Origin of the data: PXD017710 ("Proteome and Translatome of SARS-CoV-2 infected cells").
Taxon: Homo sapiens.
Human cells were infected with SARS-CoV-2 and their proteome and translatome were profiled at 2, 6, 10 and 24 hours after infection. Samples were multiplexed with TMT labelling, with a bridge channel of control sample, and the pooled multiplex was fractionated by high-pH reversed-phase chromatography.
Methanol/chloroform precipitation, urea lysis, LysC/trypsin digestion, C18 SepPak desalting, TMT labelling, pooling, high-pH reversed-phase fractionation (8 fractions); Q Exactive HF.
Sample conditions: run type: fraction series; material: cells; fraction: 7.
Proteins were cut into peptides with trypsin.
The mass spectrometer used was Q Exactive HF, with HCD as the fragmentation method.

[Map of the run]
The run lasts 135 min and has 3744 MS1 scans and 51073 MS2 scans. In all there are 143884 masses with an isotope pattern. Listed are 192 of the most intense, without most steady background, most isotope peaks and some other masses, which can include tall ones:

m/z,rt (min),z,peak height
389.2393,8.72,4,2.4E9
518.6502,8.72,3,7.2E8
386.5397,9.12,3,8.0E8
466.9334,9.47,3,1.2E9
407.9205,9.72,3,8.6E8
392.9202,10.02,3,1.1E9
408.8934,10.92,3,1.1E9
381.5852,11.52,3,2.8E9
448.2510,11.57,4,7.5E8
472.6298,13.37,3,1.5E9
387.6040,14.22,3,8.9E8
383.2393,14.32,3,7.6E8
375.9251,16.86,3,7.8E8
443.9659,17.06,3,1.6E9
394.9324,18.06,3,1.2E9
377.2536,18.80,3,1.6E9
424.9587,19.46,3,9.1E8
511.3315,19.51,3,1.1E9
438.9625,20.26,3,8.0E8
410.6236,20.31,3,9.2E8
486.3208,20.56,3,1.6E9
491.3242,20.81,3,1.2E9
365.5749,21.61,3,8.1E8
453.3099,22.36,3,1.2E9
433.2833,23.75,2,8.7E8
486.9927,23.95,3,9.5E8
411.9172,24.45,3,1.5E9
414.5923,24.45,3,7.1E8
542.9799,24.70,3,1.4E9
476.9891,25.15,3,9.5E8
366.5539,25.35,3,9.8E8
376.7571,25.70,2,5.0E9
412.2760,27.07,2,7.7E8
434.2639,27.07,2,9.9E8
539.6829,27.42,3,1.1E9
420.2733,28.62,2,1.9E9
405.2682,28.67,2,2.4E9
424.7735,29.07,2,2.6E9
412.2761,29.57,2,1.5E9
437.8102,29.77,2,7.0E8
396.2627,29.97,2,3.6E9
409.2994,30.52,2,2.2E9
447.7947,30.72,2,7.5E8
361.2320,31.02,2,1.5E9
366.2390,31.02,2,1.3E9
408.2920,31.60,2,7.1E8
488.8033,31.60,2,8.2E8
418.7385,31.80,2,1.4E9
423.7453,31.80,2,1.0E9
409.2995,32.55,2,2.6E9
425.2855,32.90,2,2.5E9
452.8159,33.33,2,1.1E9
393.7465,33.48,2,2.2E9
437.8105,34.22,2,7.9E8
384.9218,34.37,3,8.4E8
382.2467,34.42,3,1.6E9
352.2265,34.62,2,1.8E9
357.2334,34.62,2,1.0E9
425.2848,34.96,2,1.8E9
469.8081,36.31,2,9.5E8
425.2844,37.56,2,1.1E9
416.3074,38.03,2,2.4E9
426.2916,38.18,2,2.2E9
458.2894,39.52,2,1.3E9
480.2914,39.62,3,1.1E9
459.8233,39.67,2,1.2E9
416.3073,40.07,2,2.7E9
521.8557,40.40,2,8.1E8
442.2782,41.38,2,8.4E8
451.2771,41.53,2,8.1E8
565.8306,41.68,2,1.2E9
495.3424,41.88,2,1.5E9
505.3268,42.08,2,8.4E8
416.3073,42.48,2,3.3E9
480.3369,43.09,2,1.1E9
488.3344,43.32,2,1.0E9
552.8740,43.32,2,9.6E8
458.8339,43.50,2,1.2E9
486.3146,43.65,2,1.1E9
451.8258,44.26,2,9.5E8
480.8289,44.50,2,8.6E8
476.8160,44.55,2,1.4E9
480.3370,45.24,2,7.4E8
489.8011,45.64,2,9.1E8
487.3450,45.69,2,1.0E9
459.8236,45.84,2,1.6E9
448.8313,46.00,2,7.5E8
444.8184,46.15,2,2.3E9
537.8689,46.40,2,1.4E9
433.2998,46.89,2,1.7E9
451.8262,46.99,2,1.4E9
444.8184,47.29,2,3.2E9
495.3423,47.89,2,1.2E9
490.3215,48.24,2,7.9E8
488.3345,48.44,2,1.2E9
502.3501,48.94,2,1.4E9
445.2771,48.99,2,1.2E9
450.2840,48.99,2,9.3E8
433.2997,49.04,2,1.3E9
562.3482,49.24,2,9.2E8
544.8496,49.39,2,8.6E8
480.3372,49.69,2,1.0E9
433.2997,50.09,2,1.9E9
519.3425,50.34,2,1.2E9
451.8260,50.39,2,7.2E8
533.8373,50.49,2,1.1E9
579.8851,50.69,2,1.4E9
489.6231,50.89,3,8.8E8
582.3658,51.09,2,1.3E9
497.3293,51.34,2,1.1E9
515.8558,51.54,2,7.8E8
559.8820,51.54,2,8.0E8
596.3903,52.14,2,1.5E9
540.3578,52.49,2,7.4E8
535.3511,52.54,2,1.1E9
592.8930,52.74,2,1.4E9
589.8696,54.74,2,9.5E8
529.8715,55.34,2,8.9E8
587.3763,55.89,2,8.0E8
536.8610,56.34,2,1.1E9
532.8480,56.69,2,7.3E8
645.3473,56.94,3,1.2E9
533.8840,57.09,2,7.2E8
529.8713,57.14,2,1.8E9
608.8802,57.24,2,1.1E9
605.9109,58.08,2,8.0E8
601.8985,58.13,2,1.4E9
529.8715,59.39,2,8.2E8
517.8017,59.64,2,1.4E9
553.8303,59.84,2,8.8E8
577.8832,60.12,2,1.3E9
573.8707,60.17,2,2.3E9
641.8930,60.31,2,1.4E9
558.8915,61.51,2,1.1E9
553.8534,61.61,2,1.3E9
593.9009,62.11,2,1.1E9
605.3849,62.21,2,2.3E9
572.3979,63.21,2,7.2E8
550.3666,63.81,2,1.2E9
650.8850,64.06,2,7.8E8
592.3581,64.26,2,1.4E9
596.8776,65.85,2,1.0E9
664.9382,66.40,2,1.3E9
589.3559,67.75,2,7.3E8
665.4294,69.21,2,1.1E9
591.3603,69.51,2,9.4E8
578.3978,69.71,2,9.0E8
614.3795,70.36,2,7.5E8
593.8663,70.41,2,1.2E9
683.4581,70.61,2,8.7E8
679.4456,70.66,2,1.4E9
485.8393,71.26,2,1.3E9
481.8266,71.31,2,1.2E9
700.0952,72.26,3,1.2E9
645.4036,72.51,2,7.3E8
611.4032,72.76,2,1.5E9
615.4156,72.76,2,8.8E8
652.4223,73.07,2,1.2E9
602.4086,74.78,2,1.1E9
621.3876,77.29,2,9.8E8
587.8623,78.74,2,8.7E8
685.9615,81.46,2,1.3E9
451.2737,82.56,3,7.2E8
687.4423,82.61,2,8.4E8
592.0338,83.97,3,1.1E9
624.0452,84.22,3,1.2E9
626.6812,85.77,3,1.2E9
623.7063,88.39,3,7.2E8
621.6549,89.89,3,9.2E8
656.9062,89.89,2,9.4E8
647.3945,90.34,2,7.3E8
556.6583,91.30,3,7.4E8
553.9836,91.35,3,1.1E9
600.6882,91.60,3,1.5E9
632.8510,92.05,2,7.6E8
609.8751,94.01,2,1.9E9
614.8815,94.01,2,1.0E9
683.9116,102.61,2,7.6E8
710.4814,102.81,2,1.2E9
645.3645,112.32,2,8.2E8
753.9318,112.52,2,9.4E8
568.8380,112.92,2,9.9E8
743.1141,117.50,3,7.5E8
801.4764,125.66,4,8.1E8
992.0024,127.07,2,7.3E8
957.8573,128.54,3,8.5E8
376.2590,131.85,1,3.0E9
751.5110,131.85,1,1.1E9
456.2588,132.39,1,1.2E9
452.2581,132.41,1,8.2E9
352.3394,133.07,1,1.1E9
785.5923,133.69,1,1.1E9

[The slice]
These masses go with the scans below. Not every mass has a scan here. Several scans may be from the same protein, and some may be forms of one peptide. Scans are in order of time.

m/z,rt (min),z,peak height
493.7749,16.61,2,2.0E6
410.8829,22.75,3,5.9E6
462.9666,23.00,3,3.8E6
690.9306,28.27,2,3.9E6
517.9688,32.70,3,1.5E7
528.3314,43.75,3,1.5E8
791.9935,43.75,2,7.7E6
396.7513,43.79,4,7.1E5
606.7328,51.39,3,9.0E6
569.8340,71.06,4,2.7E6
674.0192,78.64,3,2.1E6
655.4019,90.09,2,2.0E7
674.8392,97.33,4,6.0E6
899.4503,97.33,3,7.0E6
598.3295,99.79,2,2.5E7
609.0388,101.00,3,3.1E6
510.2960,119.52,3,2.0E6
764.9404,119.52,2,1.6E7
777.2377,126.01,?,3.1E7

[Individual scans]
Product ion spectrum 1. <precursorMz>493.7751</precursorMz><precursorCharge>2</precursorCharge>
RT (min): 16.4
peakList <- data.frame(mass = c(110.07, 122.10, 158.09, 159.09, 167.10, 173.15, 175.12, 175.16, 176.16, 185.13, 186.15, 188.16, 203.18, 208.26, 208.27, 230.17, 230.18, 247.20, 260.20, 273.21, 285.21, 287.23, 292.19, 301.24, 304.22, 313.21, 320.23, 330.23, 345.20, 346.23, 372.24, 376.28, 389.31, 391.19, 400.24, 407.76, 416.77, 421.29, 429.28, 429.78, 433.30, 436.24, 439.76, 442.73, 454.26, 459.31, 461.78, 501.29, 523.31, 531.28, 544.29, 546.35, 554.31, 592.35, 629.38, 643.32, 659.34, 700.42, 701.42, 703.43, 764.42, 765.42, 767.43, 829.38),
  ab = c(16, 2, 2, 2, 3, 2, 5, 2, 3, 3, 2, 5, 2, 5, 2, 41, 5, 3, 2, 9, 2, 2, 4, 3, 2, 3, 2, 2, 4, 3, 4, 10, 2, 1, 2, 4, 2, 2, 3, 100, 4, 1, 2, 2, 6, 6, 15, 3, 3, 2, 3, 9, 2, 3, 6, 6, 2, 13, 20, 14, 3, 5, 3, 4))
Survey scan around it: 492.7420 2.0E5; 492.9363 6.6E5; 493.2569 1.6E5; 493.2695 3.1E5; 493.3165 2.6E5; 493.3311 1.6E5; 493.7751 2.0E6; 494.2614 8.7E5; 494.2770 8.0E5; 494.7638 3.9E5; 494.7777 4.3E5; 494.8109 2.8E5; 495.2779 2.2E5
Peptide candidates: unknown

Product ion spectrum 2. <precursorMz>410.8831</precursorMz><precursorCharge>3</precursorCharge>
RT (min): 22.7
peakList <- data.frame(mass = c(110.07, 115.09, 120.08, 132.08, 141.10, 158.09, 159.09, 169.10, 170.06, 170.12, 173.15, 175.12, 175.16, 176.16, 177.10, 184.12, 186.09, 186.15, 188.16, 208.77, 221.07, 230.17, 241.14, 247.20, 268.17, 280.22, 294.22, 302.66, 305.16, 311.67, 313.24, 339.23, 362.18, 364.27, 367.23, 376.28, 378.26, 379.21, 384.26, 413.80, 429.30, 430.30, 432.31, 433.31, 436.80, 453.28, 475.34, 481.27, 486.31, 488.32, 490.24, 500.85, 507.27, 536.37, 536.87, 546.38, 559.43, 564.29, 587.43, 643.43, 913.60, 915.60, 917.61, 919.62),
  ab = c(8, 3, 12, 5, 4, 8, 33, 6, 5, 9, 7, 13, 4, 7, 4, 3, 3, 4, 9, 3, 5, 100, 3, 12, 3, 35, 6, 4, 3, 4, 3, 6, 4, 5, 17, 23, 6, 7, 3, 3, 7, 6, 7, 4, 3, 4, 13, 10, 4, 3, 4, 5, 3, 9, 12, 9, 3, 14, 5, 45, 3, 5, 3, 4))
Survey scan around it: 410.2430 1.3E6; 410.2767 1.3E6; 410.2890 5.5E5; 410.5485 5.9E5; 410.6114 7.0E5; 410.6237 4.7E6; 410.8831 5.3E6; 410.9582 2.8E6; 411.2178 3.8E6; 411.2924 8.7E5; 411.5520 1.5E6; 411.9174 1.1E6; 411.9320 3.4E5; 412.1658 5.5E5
Peptide candidates: {"[+229.1629]-HNWGQGFR": "firm, 99%"}
From: Derlin-1 (DERL1, Q9BUN8)
Assignments: 230.17: tag ion, 159.09: imm W, 367.23: b1, 564.29: y5, 175.12: y1, 120.08: imm F, 481.27: b2, 158.09: y1-NH3, 110.07: imm H, 379.21: y3, 339.23: a1, 362.18: y3-NH3, 490.24: y4-NH3, 453.28: a2, 184.12: b1^2+, 507.27: y4, 305.16: y2-NH3, 241.14: b2^2+

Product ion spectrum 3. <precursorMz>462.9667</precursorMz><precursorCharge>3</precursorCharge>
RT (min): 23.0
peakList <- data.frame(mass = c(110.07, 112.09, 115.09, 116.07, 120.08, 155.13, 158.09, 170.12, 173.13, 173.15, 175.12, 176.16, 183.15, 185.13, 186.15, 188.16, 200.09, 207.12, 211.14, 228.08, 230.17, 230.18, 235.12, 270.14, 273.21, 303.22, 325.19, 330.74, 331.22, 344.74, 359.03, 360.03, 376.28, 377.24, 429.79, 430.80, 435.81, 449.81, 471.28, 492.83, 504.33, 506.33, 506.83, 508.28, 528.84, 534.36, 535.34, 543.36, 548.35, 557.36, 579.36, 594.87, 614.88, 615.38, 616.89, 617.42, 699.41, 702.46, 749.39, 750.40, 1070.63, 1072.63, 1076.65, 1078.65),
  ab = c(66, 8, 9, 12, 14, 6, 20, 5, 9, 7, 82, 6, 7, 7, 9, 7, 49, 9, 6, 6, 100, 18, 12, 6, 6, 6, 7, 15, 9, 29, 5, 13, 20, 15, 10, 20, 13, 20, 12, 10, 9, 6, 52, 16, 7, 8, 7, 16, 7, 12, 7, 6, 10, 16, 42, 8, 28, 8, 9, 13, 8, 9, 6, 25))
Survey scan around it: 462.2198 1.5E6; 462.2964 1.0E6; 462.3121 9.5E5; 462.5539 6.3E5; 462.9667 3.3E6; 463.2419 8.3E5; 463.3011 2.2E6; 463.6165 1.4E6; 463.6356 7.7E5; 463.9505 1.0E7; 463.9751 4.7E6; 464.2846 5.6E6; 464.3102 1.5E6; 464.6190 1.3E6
Peptide candidates: {"[+229.1629]-TK[+229.1629]PLNTVR": "firm, 99%"}
From: Collagen alpha-1(XII) chain (COL12A1, Q99715)
Assignments: 230.17: tag ion, 175.12: y1, 506.83: b5^2+, 344.74: b2^2+, 699.41: y6, 449.81: b4^2+, 158.09: y1-NH3, 557.36: b6^2+, 331.22: b1, 112.09: imm R-NH3, 325.19: int. PLN, 548.35: b6-H2O^2+, 528.84: y7^2+, 303.22: a1

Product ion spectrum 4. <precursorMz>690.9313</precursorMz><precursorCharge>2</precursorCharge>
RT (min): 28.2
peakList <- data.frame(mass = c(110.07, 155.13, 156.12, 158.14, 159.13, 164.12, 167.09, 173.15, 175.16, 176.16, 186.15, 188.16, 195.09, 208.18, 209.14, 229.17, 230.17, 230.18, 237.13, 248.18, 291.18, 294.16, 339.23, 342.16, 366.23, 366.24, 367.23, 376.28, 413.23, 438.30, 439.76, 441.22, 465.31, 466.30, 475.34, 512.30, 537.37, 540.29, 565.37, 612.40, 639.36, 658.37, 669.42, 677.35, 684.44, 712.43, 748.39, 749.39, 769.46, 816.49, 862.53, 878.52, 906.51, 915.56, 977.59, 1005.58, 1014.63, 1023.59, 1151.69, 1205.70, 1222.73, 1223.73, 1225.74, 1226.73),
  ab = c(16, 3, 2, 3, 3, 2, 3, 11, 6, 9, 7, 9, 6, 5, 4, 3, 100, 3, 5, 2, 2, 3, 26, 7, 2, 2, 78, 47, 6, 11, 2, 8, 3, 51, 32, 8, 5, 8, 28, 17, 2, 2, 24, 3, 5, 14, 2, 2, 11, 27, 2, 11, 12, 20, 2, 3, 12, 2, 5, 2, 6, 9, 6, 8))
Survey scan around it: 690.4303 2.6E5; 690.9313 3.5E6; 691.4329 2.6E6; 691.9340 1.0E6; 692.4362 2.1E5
Peptide candidates: {"[+229.1629]-HVVFGHVK[+229.1629]": "firm, 99%"}
From: Peptidyl-prolyl cis-trans isomerase F, mitochondrial (PPIF, P30405)
Assignments: 230.17: tag ion, 367.23: b1, 466.30: b2, 376.28: y1, 475.34: y2, 565.37: b3, 816.49: y5, 339.23: a1, 669.42: y4, 915.56: y6, 612.40: y3, 110.07: imm H, 712.43: b4, 906.51: b6, 1014.63: y7, 769.46: b5, 878.52: a6, 438.30: a2, 441.22: int. VFGH, 342.16: int. FGH, 195.09: int. GH, 537.37: a3, 684.44: a4, 237.13: int. HV, 209.14: int. HV-CO, 167.09: int. GH-CO, 294.16: int. GHV, 1005.58: b7, 977.59: a7

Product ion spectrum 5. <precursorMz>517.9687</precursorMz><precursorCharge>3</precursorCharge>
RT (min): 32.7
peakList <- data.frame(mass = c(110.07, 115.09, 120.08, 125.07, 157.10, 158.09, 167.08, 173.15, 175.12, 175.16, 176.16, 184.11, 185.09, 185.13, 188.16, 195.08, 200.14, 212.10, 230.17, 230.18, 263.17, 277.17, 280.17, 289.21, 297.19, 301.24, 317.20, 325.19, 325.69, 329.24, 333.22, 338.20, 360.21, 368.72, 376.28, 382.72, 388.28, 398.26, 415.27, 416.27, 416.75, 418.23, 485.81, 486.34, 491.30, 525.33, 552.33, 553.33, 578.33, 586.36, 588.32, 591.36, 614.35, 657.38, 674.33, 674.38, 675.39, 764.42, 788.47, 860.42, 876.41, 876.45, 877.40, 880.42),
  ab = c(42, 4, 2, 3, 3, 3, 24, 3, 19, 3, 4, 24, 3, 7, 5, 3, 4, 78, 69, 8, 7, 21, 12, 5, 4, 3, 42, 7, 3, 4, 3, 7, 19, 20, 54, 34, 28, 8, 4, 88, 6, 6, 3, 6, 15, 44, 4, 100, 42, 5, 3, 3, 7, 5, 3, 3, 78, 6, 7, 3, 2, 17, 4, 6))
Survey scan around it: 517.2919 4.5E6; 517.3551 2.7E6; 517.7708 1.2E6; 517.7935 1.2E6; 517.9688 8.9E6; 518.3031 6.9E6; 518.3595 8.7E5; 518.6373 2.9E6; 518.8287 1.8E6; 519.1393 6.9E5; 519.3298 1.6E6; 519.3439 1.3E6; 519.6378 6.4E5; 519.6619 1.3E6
Peptide candidates: {"[+229.1629]-SVHPNLPSDK[+229.1629]": "firm, 99%"}
From: Isoform 12 of Sorbin and SH3 domain-containing protein 1 (SORBS1, Q9BX66-12) (or a close relative)
Assignments: 553.33: b3, 416.27: b2, 212.10: int. PN, 675.39: y4, 230.17: tag ion, 376.28: y1, 525.33: a3, 578.33: y3, 110.07: imm H, 317.20: b1, 382.72: b5^2+, 388.28: a2, 167.08: int. PS-H2O, 184.11: int. PN-CO, 277.17: b3^2+, 491.30: y2, 398.26: b2-H2O, 338.20: y4^2+, 788.47: y5, 325.19: int. PNL, 764.42: b5, 657.38: y4-H2O, 289.21: a1, 325.69: b4^2+, 157.10: int. PS-CO, 185.09: int. PS

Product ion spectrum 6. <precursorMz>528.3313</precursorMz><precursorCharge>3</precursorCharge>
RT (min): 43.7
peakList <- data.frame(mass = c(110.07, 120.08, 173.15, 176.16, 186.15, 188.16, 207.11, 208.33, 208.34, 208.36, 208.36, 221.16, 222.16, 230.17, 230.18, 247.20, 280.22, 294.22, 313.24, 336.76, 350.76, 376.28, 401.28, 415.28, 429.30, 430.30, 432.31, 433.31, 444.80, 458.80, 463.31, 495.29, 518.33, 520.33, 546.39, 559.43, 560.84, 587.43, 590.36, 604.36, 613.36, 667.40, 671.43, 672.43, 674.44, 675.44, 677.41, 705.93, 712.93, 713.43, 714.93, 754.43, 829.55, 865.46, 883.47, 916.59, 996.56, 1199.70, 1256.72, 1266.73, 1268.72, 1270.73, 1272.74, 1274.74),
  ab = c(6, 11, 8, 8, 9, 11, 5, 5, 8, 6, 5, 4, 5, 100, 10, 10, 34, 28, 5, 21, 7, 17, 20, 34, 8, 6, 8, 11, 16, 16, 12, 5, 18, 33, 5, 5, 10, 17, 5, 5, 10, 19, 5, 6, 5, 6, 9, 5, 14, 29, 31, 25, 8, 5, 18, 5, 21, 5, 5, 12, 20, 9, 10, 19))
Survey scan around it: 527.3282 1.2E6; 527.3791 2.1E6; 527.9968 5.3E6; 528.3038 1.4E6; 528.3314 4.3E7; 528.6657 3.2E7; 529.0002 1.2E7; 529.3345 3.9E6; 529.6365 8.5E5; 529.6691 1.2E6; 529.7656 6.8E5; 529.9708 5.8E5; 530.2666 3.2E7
Peptide candidates: {"[+229.1629]-K[+229.1629]IESFGSK[+229.1629]": "firm, 99%"}
From: Peptidyl-prolyl cis-trans isomerase F, mitochondrial (PPIF, P30405)
Assignments: 230.17: tag ion, 415.28: b3^2+, 520.33: y3, 294.22: b1^2+, 754.43: y5, 996.56: y7, 667.40: y4, 883.47: y6, 376.28: y1, 587.43: b1, 458.80: b4^2+, 463.31: y2, 120.08: imm F, 560.84: b6^2+, 829.55: b3, 350.76: b2^2+, 916.59: b4, 865.46: y6-H2O, 559.43: a1, 604.36: b7^2+

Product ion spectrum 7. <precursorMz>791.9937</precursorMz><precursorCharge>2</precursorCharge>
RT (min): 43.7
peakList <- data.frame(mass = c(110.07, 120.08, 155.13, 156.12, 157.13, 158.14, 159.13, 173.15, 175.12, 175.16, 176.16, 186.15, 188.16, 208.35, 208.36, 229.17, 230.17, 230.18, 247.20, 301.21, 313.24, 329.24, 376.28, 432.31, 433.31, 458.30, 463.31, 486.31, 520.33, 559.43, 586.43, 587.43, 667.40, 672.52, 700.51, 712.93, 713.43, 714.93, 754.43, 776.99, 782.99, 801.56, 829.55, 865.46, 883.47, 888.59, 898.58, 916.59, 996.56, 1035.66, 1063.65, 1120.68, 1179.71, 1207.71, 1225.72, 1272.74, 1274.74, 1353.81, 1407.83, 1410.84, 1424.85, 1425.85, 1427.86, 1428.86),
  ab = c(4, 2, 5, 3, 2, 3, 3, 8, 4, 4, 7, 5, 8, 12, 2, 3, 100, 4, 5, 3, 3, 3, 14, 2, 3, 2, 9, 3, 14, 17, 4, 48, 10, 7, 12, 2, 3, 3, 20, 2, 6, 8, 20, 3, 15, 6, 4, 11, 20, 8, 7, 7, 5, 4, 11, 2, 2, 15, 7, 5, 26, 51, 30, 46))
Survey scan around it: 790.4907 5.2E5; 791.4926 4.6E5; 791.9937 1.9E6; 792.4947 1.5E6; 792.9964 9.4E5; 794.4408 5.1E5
The same neutral mass as scan 6, in a different charge state and at about the same time. Recurring here: scan 6's b4, y1, y2, y3, y4, y5, y6 and y7.
Peptide candidates: {"[+229.1629]-K[+229.1629]IESFGSK[+229.1629]": "firm, 99%"}
From: Peptidyl-prolyl cis-trans isomerase F, mitochondrial (PPIF, P30405)
Assignments: 230.17: tag ion, 587.43: b1, 829.55: b3, 996.56: y7, 754.43: y5, 559.43: a1, 883.47: y6, 520.33: y3, 376.28: y1, 700.51: b2, 916.59: b4, 667.40: y4, 463.31: y2, 801.56: a3, 1035.66: a5, 1063.65: b5, 1120.68: b6, 672.52: a2, 888.59: a4, 782.99: precursor-H2O^2+, 1179.71: a7, 1207.71: b7, 898.58: b4-H2O, 865.46: y6-H2O, 120.08: imm F

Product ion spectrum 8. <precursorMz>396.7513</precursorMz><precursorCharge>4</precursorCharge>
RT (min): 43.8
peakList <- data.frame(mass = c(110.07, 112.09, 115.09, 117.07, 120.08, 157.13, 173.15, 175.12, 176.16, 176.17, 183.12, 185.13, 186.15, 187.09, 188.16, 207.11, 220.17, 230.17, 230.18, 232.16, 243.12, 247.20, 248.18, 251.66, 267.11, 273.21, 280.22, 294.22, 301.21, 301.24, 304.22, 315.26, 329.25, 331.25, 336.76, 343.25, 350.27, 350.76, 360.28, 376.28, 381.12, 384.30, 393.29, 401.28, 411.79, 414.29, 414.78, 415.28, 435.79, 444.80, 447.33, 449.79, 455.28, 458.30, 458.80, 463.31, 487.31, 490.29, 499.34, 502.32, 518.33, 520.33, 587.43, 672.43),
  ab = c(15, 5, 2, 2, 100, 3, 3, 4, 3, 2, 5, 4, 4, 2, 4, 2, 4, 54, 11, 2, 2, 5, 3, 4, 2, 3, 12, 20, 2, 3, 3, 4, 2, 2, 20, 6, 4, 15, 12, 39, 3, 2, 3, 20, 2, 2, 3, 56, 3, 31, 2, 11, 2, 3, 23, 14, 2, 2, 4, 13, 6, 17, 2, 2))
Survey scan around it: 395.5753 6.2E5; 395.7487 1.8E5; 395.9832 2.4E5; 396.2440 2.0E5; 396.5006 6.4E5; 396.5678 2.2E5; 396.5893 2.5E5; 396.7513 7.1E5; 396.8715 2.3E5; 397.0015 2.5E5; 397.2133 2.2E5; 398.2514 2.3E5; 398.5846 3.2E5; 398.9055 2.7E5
Peptide candidates: {"[+229.1629]-K[+229.1629]IESFGSK[+229.1629] selected as M+1": "firm, 99%"}
From: Peptidyl-prolyl cis-trans isomerase F, mitochondrial (PPIF, P30405)
Assignments: 120.08: imm F, 415.28: b3^2+, 230.17: tag ion, 376.28: y1, 458.80: b4^2+, 294.22: b1^2+, 520.33: y3, 350.76: b2^2+, 463.31: y2, 502.32: y3-H2O, 449.79: b4-H2O^2+, 251.66: y3-H2O^2+, 232.16: y2^2+, 587.43: b1

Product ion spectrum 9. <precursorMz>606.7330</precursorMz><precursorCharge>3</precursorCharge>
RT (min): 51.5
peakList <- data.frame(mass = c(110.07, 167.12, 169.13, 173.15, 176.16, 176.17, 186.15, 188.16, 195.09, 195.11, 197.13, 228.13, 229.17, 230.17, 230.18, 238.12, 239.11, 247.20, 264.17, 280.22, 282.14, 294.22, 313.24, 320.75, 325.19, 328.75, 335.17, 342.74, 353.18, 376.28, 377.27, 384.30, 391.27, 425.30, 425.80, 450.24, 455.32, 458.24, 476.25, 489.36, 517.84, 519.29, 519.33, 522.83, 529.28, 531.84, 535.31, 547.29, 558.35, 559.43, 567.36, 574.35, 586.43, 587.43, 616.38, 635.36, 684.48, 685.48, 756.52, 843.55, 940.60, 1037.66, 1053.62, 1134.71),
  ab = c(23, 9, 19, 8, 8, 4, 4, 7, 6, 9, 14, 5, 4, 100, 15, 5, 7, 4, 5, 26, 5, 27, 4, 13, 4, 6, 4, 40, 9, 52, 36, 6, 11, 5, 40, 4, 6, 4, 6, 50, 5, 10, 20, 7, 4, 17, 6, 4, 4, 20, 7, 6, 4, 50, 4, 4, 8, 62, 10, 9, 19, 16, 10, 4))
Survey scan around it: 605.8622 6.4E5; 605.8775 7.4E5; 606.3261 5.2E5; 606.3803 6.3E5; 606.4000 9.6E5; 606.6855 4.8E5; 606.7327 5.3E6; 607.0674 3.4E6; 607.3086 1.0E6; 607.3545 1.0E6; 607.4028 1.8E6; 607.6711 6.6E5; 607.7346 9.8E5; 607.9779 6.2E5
Peptide candidates: {"[+229.1629]-K[+229.1629]PPPPSAPVIK[+229.1629]": "firm, 99%"}
From: SH3 domain-containing kinase-binding protein 1 (SH3KBP1, Q96B97)
Assignments: 230.17: tag ion, 685.48: y4, 376.28: y1, 587.43: b1, 489.36: y2, 342.74: b2^2+, 294.22: b1^2+, 519.33: y8^2+, 559.43: a1, 169.13: int. PV-CO, 940.60: y7, 531.84: b6^2+, 1037.66: y8, 197.13: int. PV, 391.27: b3^2+, 756.52: y5, 167.12: int. PP-CO, 843.55: y6, 195.11: int. PP, 353.18: int. PPSA, 684.48: b2, 567.36: b7^2+, 522.83: b6-H2O^2+, 476.25: int. PPPPS, 282.14: int. PPS, 547.29: int. PPPPSA, 616.38: y10^2+, 1134.71: y9, 558.35: b7-H2O^2+, 450.24: int. PPPSA

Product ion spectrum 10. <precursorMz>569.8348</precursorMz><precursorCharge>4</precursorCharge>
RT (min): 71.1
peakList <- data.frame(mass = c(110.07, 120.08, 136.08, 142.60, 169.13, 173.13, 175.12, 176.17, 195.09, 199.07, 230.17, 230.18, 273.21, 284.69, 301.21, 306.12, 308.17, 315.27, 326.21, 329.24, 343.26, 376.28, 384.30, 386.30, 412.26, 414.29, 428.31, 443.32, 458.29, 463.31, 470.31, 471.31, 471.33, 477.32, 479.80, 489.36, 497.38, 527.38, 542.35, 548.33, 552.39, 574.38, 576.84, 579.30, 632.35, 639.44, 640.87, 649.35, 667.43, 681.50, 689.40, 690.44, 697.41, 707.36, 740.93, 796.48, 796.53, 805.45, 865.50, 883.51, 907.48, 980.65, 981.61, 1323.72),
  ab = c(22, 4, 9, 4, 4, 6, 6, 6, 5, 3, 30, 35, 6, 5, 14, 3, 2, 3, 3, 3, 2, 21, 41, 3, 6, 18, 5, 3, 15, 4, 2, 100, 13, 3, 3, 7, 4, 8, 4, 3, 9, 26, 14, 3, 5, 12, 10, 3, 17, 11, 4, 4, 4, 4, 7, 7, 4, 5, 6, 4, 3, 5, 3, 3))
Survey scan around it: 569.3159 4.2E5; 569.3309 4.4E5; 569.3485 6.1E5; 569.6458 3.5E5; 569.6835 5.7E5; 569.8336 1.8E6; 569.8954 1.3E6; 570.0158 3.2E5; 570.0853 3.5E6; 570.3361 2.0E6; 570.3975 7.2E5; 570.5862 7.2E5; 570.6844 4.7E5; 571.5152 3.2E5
Peptide candidates: {"[+229.1629]-ALGPVESLQGHLRDPTK[+229.1629]": "firm, 99%"}
From: Lethal(2) giant larvae protein homolog 1 (LLGL1, Q15334)
Assignments: 471.31: b3, 230.17: tag ion, 574.38: y3, 110.07: imm H, 376.28: y1, 414.29: b2, 667.43: b5, 576.84: y8^2+, 301.21: b1, 639.44: a5, 640.87: y9^2+, 796.48: b6, 740.93: y11^2+, 273.21: a1, 865.50: b7-H2O, 805.45: y12^2+, 195.09: int. GH, 632.35: y9-NH3^2+, 883.51: b7, 697.41: y10^2+, 689.40: y4, 386.30: a2, 479.80: y6^2+, 477.32: y2, 548.33: y7^2+, 443.32: a3, 308.17: int. GHL

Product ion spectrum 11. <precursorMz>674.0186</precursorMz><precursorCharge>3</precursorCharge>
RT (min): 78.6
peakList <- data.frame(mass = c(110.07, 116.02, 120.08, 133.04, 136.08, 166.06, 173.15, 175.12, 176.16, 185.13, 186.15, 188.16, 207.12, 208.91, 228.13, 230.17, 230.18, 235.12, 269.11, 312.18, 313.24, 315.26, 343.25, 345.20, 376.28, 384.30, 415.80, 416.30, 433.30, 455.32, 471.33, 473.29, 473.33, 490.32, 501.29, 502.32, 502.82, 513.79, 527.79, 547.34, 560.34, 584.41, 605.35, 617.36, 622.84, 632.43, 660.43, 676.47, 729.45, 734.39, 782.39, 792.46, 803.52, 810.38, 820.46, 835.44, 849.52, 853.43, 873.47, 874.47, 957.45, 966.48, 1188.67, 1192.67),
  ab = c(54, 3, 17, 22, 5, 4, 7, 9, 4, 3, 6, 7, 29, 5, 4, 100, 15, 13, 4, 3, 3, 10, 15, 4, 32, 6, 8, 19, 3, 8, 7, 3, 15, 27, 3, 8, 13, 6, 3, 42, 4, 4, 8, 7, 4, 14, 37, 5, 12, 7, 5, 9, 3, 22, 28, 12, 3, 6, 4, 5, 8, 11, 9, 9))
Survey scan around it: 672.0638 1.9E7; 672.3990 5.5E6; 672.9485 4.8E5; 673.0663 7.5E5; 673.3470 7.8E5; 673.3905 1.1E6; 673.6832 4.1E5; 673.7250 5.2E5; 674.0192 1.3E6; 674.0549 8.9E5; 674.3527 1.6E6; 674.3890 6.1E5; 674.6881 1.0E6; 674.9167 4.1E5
Peptide candidates: unknown

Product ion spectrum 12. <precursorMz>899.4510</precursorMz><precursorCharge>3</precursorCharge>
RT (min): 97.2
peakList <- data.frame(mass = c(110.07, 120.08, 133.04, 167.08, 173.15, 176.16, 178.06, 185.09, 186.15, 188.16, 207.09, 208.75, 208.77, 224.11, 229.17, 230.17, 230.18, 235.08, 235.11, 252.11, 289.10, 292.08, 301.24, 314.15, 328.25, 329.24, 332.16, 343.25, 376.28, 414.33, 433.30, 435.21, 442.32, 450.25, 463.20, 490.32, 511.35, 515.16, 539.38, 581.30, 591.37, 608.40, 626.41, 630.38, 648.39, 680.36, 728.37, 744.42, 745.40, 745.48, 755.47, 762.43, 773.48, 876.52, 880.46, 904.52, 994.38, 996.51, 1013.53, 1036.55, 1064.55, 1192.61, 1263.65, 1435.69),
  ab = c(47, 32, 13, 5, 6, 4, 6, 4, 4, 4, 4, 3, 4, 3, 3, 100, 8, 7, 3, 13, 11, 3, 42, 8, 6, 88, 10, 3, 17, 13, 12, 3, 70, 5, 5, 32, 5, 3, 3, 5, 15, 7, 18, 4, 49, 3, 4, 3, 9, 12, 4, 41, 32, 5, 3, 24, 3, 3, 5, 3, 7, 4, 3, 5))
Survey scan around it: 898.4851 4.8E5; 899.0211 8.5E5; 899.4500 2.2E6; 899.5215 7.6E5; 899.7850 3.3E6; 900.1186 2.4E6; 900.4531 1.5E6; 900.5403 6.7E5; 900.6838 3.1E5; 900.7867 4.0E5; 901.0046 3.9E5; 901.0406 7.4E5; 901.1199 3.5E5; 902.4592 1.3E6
Peptide candidates: {"[+229.1629]-VIPSFMC[+57.0215]QAGDFTNHNGTGGK[+229.1629]": "firm, 99%"}
From: Peptidyl-prolyl cis-trans isomerase F, mitochondrial (PPIF, P30405)
Assignments: 230.17: tag ion, 329.24: b1, 442.32: b2, 648.39: y5, 110.07: imm H, 301.24: a1, 762.43: y6, 490.32: y3, 773.48: b5, 120.08: imm F, 904.52: b6, 626.41: b4, 376.28: y1, 591.37: y4, 414.33: a2, 133.04: imm C(cam), 252.11: int. NH, 433.30: y2, 745.48: a5, 289.10: int. C[+57.0215]Q, 332.16: int. PSF, 745.40: y6-NH3, 314.15: int. PSF-H2O, 1064.55: b7, 608.40: b4-H2O, 1013.53: y8, 463.20: int. PSFM, 450.25: y7^2+, 1435.69: b11, 876.52: a6, 167.08: int. PS-H2O, 1192.61: b8, 185.09: int. PS, 630.38: y5-H2O, 755.47: b5-H2O, 996.51: y8-NH3, 744.42: y6-H2O, 292.08: int. MC[+57.0215], 224.11: int. NH-CO, 235.11: int. SF, 1263.65: b9, 539.38: b3, 1036.55: a7

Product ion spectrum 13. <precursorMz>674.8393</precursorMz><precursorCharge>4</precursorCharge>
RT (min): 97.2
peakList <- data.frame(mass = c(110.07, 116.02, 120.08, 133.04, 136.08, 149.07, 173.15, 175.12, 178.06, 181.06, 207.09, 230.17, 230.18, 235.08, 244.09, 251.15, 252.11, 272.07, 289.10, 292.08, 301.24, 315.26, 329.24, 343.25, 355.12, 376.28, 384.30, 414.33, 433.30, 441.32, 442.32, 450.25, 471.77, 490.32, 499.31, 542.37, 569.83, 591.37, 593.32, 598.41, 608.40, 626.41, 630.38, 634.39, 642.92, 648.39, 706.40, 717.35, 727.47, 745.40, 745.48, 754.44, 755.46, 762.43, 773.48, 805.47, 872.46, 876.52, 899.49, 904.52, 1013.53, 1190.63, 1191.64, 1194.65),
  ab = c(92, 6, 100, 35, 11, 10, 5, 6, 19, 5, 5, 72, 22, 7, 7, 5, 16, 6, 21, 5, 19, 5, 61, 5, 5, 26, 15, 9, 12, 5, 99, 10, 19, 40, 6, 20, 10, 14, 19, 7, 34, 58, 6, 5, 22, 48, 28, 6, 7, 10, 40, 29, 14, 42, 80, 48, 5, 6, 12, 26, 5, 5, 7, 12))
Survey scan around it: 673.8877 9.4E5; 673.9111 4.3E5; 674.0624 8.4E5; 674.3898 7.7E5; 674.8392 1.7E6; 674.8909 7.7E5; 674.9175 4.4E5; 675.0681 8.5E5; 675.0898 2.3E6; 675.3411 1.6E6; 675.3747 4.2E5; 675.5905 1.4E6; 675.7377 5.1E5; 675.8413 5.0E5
Same neutral mass as scan 12, at another charge and at about the same time. Recurring here: scan 12's y1, y2, y3, y4, y5, y6, y7^2+ and y8.
Peptide candidates: {"[+229.1629]-VIPSFMC[+57.0215]QAGDFTNHNGTGGK[+229.1629]": "firm, 99%"}
From: Peptidyl-prolyl cis-trans isomerase F, mitochondrial (PPIF, P30405)
Assignments: 120.08: imm F, 442.32: b2, 110.07: imm H, 773.48: b5, 230.17: tag ion, 329.24: b1, 626.41: b4, 648.39: y5, 762.43: y6, 745.48: a5, 490.32: y3, 133.04: imm C(cam), 608.40: b4-H2O, 904.52: b6, 376.28: y1, 289.10: int. C[+57.0215]Q, 301.24: a1, 252.11: int. NH, 755.46: b5-H2O, 591.37: y4, 899.49: y7, 433.30: y2, 745.40: y6-NH3, 450.25: y7^2+, 414.33: a2, 598.41: a4, 244.09: int. AGD, 630.38: y5-H2O, 876.52: a6, 717.35: y12^2+, 1013.53: y8, 292.08: int. MC[+57.0215]

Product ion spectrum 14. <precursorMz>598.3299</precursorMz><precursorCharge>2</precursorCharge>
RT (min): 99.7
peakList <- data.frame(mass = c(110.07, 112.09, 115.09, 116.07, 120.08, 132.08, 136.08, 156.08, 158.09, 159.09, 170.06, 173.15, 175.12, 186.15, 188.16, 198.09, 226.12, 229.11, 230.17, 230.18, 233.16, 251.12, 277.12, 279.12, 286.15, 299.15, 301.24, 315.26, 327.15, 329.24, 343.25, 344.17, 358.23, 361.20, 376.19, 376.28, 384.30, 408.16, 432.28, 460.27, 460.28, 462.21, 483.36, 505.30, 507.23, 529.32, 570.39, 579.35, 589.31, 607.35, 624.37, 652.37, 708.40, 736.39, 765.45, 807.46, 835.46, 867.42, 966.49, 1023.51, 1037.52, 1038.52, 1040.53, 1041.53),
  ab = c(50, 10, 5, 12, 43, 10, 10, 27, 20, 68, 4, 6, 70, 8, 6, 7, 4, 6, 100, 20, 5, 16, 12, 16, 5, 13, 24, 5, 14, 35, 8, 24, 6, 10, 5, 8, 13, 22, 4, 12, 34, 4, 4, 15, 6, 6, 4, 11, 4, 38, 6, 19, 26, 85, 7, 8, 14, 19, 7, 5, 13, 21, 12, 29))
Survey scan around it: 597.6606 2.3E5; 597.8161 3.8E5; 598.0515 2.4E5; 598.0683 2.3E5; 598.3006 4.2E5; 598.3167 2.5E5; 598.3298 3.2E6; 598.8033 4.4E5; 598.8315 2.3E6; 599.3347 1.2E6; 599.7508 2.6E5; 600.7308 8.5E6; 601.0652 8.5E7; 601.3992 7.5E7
Peptide candidates: {"[+229.1629]-VMFEVWR": "firm, 99%"}
From: Nuclear cap-binding protein subunit 1 (NCBP1, Q09161)
Assignments: 230.17: tag ion, 736.39: b4, 175.12: y1, 159.09: imm W, 120.08: imm F, 607.35: b3, 329.24: b1, 460.28: b2, 708.40: a4, 301.24: a1, 344.17: y2-NH3, 408.16: int. MFE, 158.09: y1-NH3, 867.42: y6, 251.12: int. MF-CO, 279.12: int. MF, 835.46: b5, 460.27: y3, 277.12: int. FE, 579.35: a3, 112.09: imm R-NH3, 361.20: y2, 807.46: a5, 507.23: int. MFEV, 376.19: int. FEV, 286.15: y4-H2O^2+, 432.28: a2, 589.31: y4

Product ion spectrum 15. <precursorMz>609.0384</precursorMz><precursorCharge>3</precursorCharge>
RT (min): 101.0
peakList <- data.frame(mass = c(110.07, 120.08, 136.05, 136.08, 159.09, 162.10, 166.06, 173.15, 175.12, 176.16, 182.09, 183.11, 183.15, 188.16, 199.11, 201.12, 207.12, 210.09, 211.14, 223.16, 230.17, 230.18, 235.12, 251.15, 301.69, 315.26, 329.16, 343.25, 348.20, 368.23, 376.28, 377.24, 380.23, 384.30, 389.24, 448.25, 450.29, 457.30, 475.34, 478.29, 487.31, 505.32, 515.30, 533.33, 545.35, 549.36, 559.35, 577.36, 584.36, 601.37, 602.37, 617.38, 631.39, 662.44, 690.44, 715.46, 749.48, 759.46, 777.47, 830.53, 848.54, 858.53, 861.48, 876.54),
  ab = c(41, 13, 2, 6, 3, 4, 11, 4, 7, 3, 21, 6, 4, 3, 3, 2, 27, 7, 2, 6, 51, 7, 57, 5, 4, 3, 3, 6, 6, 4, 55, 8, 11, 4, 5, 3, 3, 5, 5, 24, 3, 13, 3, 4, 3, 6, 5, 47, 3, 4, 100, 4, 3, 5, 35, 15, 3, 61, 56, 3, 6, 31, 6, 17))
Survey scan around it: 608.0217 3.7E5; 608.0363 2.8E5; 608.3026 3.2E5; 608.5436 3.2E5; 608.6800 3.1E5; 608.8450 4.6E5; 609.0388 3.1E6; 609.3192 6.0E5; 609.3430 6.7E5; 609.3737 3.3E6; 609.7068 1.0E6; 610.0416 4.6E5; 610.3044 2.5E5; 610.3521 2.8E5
Peptide candidates: {"[+229.1629]-FTVISVPHLPEK[+229.1629]": "firm, 99%"}
From: Sorting nexin-33 (SNX33, Q8WV41)
Assignments: 602.37: y3, 759.46: b5-H2O, 235.12: int. PH, 777.47: b5, 376.28: y1, 230.17: tag ion, 577.36: b3, 110.07: imm H, 690.44: b4, 858.53: b6-H2O, 207.12: int. PH-CO, 478.29: b2, 876.54: b6, 715.46: y4, 120.08: imm F, 505.32: y2, 377.24: b1, 549.36: a3, 348.20: int. PHL, 183.11: int. TV-H2O, 223.16: int. HL-CO, 848.54: a6, 559.35: b3-H2O, 251.15: int. HL, 662.44: a4, 183.15: int. LP-CO, 301.69: y3^2+, 749.48: a5, 584.36: y3-H2O, 450.29: a2, 487.31: y2-H2O, 201.12: int. TV, 211.14: int. LP

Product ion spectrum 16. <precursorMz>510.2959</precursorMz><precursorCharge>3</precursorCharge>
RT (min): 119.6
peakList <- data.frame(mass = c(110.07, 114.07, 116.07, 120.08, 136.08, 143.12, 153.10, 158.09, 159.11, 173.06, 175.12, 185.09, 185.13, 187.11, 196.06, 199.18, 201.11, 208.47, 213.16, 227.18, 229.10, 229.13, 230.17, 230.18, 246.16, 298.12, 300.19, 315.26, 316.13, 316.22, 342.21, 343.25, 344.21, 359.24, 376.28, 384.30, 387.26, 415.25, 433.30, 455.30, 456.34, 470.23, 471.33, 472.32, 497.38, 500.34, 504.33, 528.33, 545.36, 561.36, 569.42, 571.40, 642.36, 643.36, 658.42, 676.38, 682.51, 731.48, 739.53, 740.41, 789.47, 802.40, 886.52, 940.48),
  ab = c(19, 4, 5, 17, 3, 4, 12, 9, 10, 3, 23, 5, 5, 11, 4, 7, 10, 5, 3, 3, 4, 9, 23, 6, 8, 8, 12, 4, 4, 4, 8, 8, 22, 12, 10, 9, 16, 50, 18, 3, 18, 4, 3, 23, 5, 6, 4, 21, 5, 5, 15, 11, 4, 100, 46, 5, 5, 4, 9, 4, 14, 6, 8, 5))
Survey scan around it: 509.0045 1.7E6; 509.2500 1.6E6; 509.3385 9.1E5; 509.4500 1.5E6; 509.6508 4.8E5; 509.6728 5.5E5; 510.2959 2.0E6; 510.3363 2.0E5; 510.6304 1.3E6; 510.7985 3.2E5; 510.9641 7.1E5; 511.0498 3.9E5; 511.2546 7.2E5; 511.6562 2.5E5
Peptide candidates: {"[+229.1629]-NALDPMSVLLAR": "firm, 99%"}
From: Lysosomal Pro-X carboxypeptidase (PRCP, P42785)
Assignments: 643.36: b4, 415.25: b2, 658.42: y6, 175.12: y1, 230.17: tag ion, 472.32: y4, 344.21: b1, 528.33: b3, 387.26: a2, 789.47: y7, 359.24: y3, 300.19: int. SVL, 571.40: y5, 187.11: int. SV, 159.11: int. SV-CO, 201.11: int. PM-CO, 158.09: y1-NH3, 229.13: y2-NH3, 298.12: int. PMS-H2O, 886.52: y8, 246.16: y2, 342.21: y3-NH3, 199.18: int. LL-CO, 500.34: a3, 185.13: int. AL, 940.48: b7-H2O, 229.10: int. PM, 740.41: b5, 316.13: int. PMS, 316.22: a1, 227.18: int. LL, 213.16: int. VL, 455.30: y4-NH3
Probably co-isolated: [+229.1629]-ILILGLDGAGK[+229.1629]/3 at m/z 510.00, with 376.28: y1, 433.30: y2, 456.34: b2, 504.33: y3, 561.36: y4, 569.42: b3, 676.38: y5, 682.51: b4, 739.53: b5

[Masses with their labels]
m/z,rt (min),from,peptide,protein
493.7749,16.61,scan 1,unknown,-
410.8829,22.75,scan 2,[+229.1629]-HNWGQGFR,DERL1
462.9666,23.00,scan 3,[+229.1629]-TK[+229.1629]PLNTVR,COL12A1
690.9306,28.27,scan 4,[+229.1629]-HVVFGHVK[+229.1629],PPIF
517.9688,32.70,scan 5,[+229.1629]-SVHPNLPSDK[+229.1629],SORBS1 (or a close relative)
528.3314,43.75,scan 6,[+229.1629]-K[+229.1629]IESFGSK[+229.1629],PPIF
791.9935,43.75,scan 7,[+229.1629]-K[+229.1629]IESFGSK[+229.1629],PPIF
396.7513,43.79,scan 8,[+229.1629]-K[+229.1629]IESFGSK[+229.1629] selected as M+1,PPIF
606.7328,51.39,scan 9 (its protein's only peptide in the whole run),[+229.1629]-K[+229.1629]PPPPSAPVIK[+229.1629],SH3KBP1 (rests on one peptide)
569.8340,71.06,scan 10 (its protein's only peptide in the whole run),[+229.1629]-ALGPVESLQGHLRDPTK[+229.1629],LLGL1 (rests on one peptide)
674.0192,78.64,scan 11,unknown,-
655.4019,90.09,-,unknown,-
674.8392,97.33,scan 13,[+229.1629]-VIPSFMC[+57.0215]QAGDFTNHNGTGGK[+229.1629],PPIF
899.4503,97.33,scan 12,[+229.1629]-VIPSFMC[+57.0215]QAGDFTNHNGTGGK[+229.1629],PPIF
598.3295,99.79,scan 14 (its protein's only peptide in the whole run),[+229.1629]-VMFEVWR,NCBP1 (rests on one peptide)
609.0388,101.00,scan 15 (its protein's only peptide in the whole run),[+229.1629]-FTVISVPHLPEK[+229.1629],SNX33 (rests on one peptide)
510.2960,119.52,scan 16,[+229.1629]-NALDPMSVLLAR,PRCP
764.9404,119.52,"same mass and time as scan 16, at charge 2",[+229.1629]-NALDPMSVLLAR,PRCP
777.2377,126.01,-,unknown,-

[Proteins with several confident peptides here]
- Scans 4, 6, 7, 8, 12 and 13: 3 peptides of Peptidyl-prolyl cis-trans isomerase F, mitochondrial (PPIF, P30405). These scans cover residues 98-118, 168-175 and 183-190 of its 207 residues.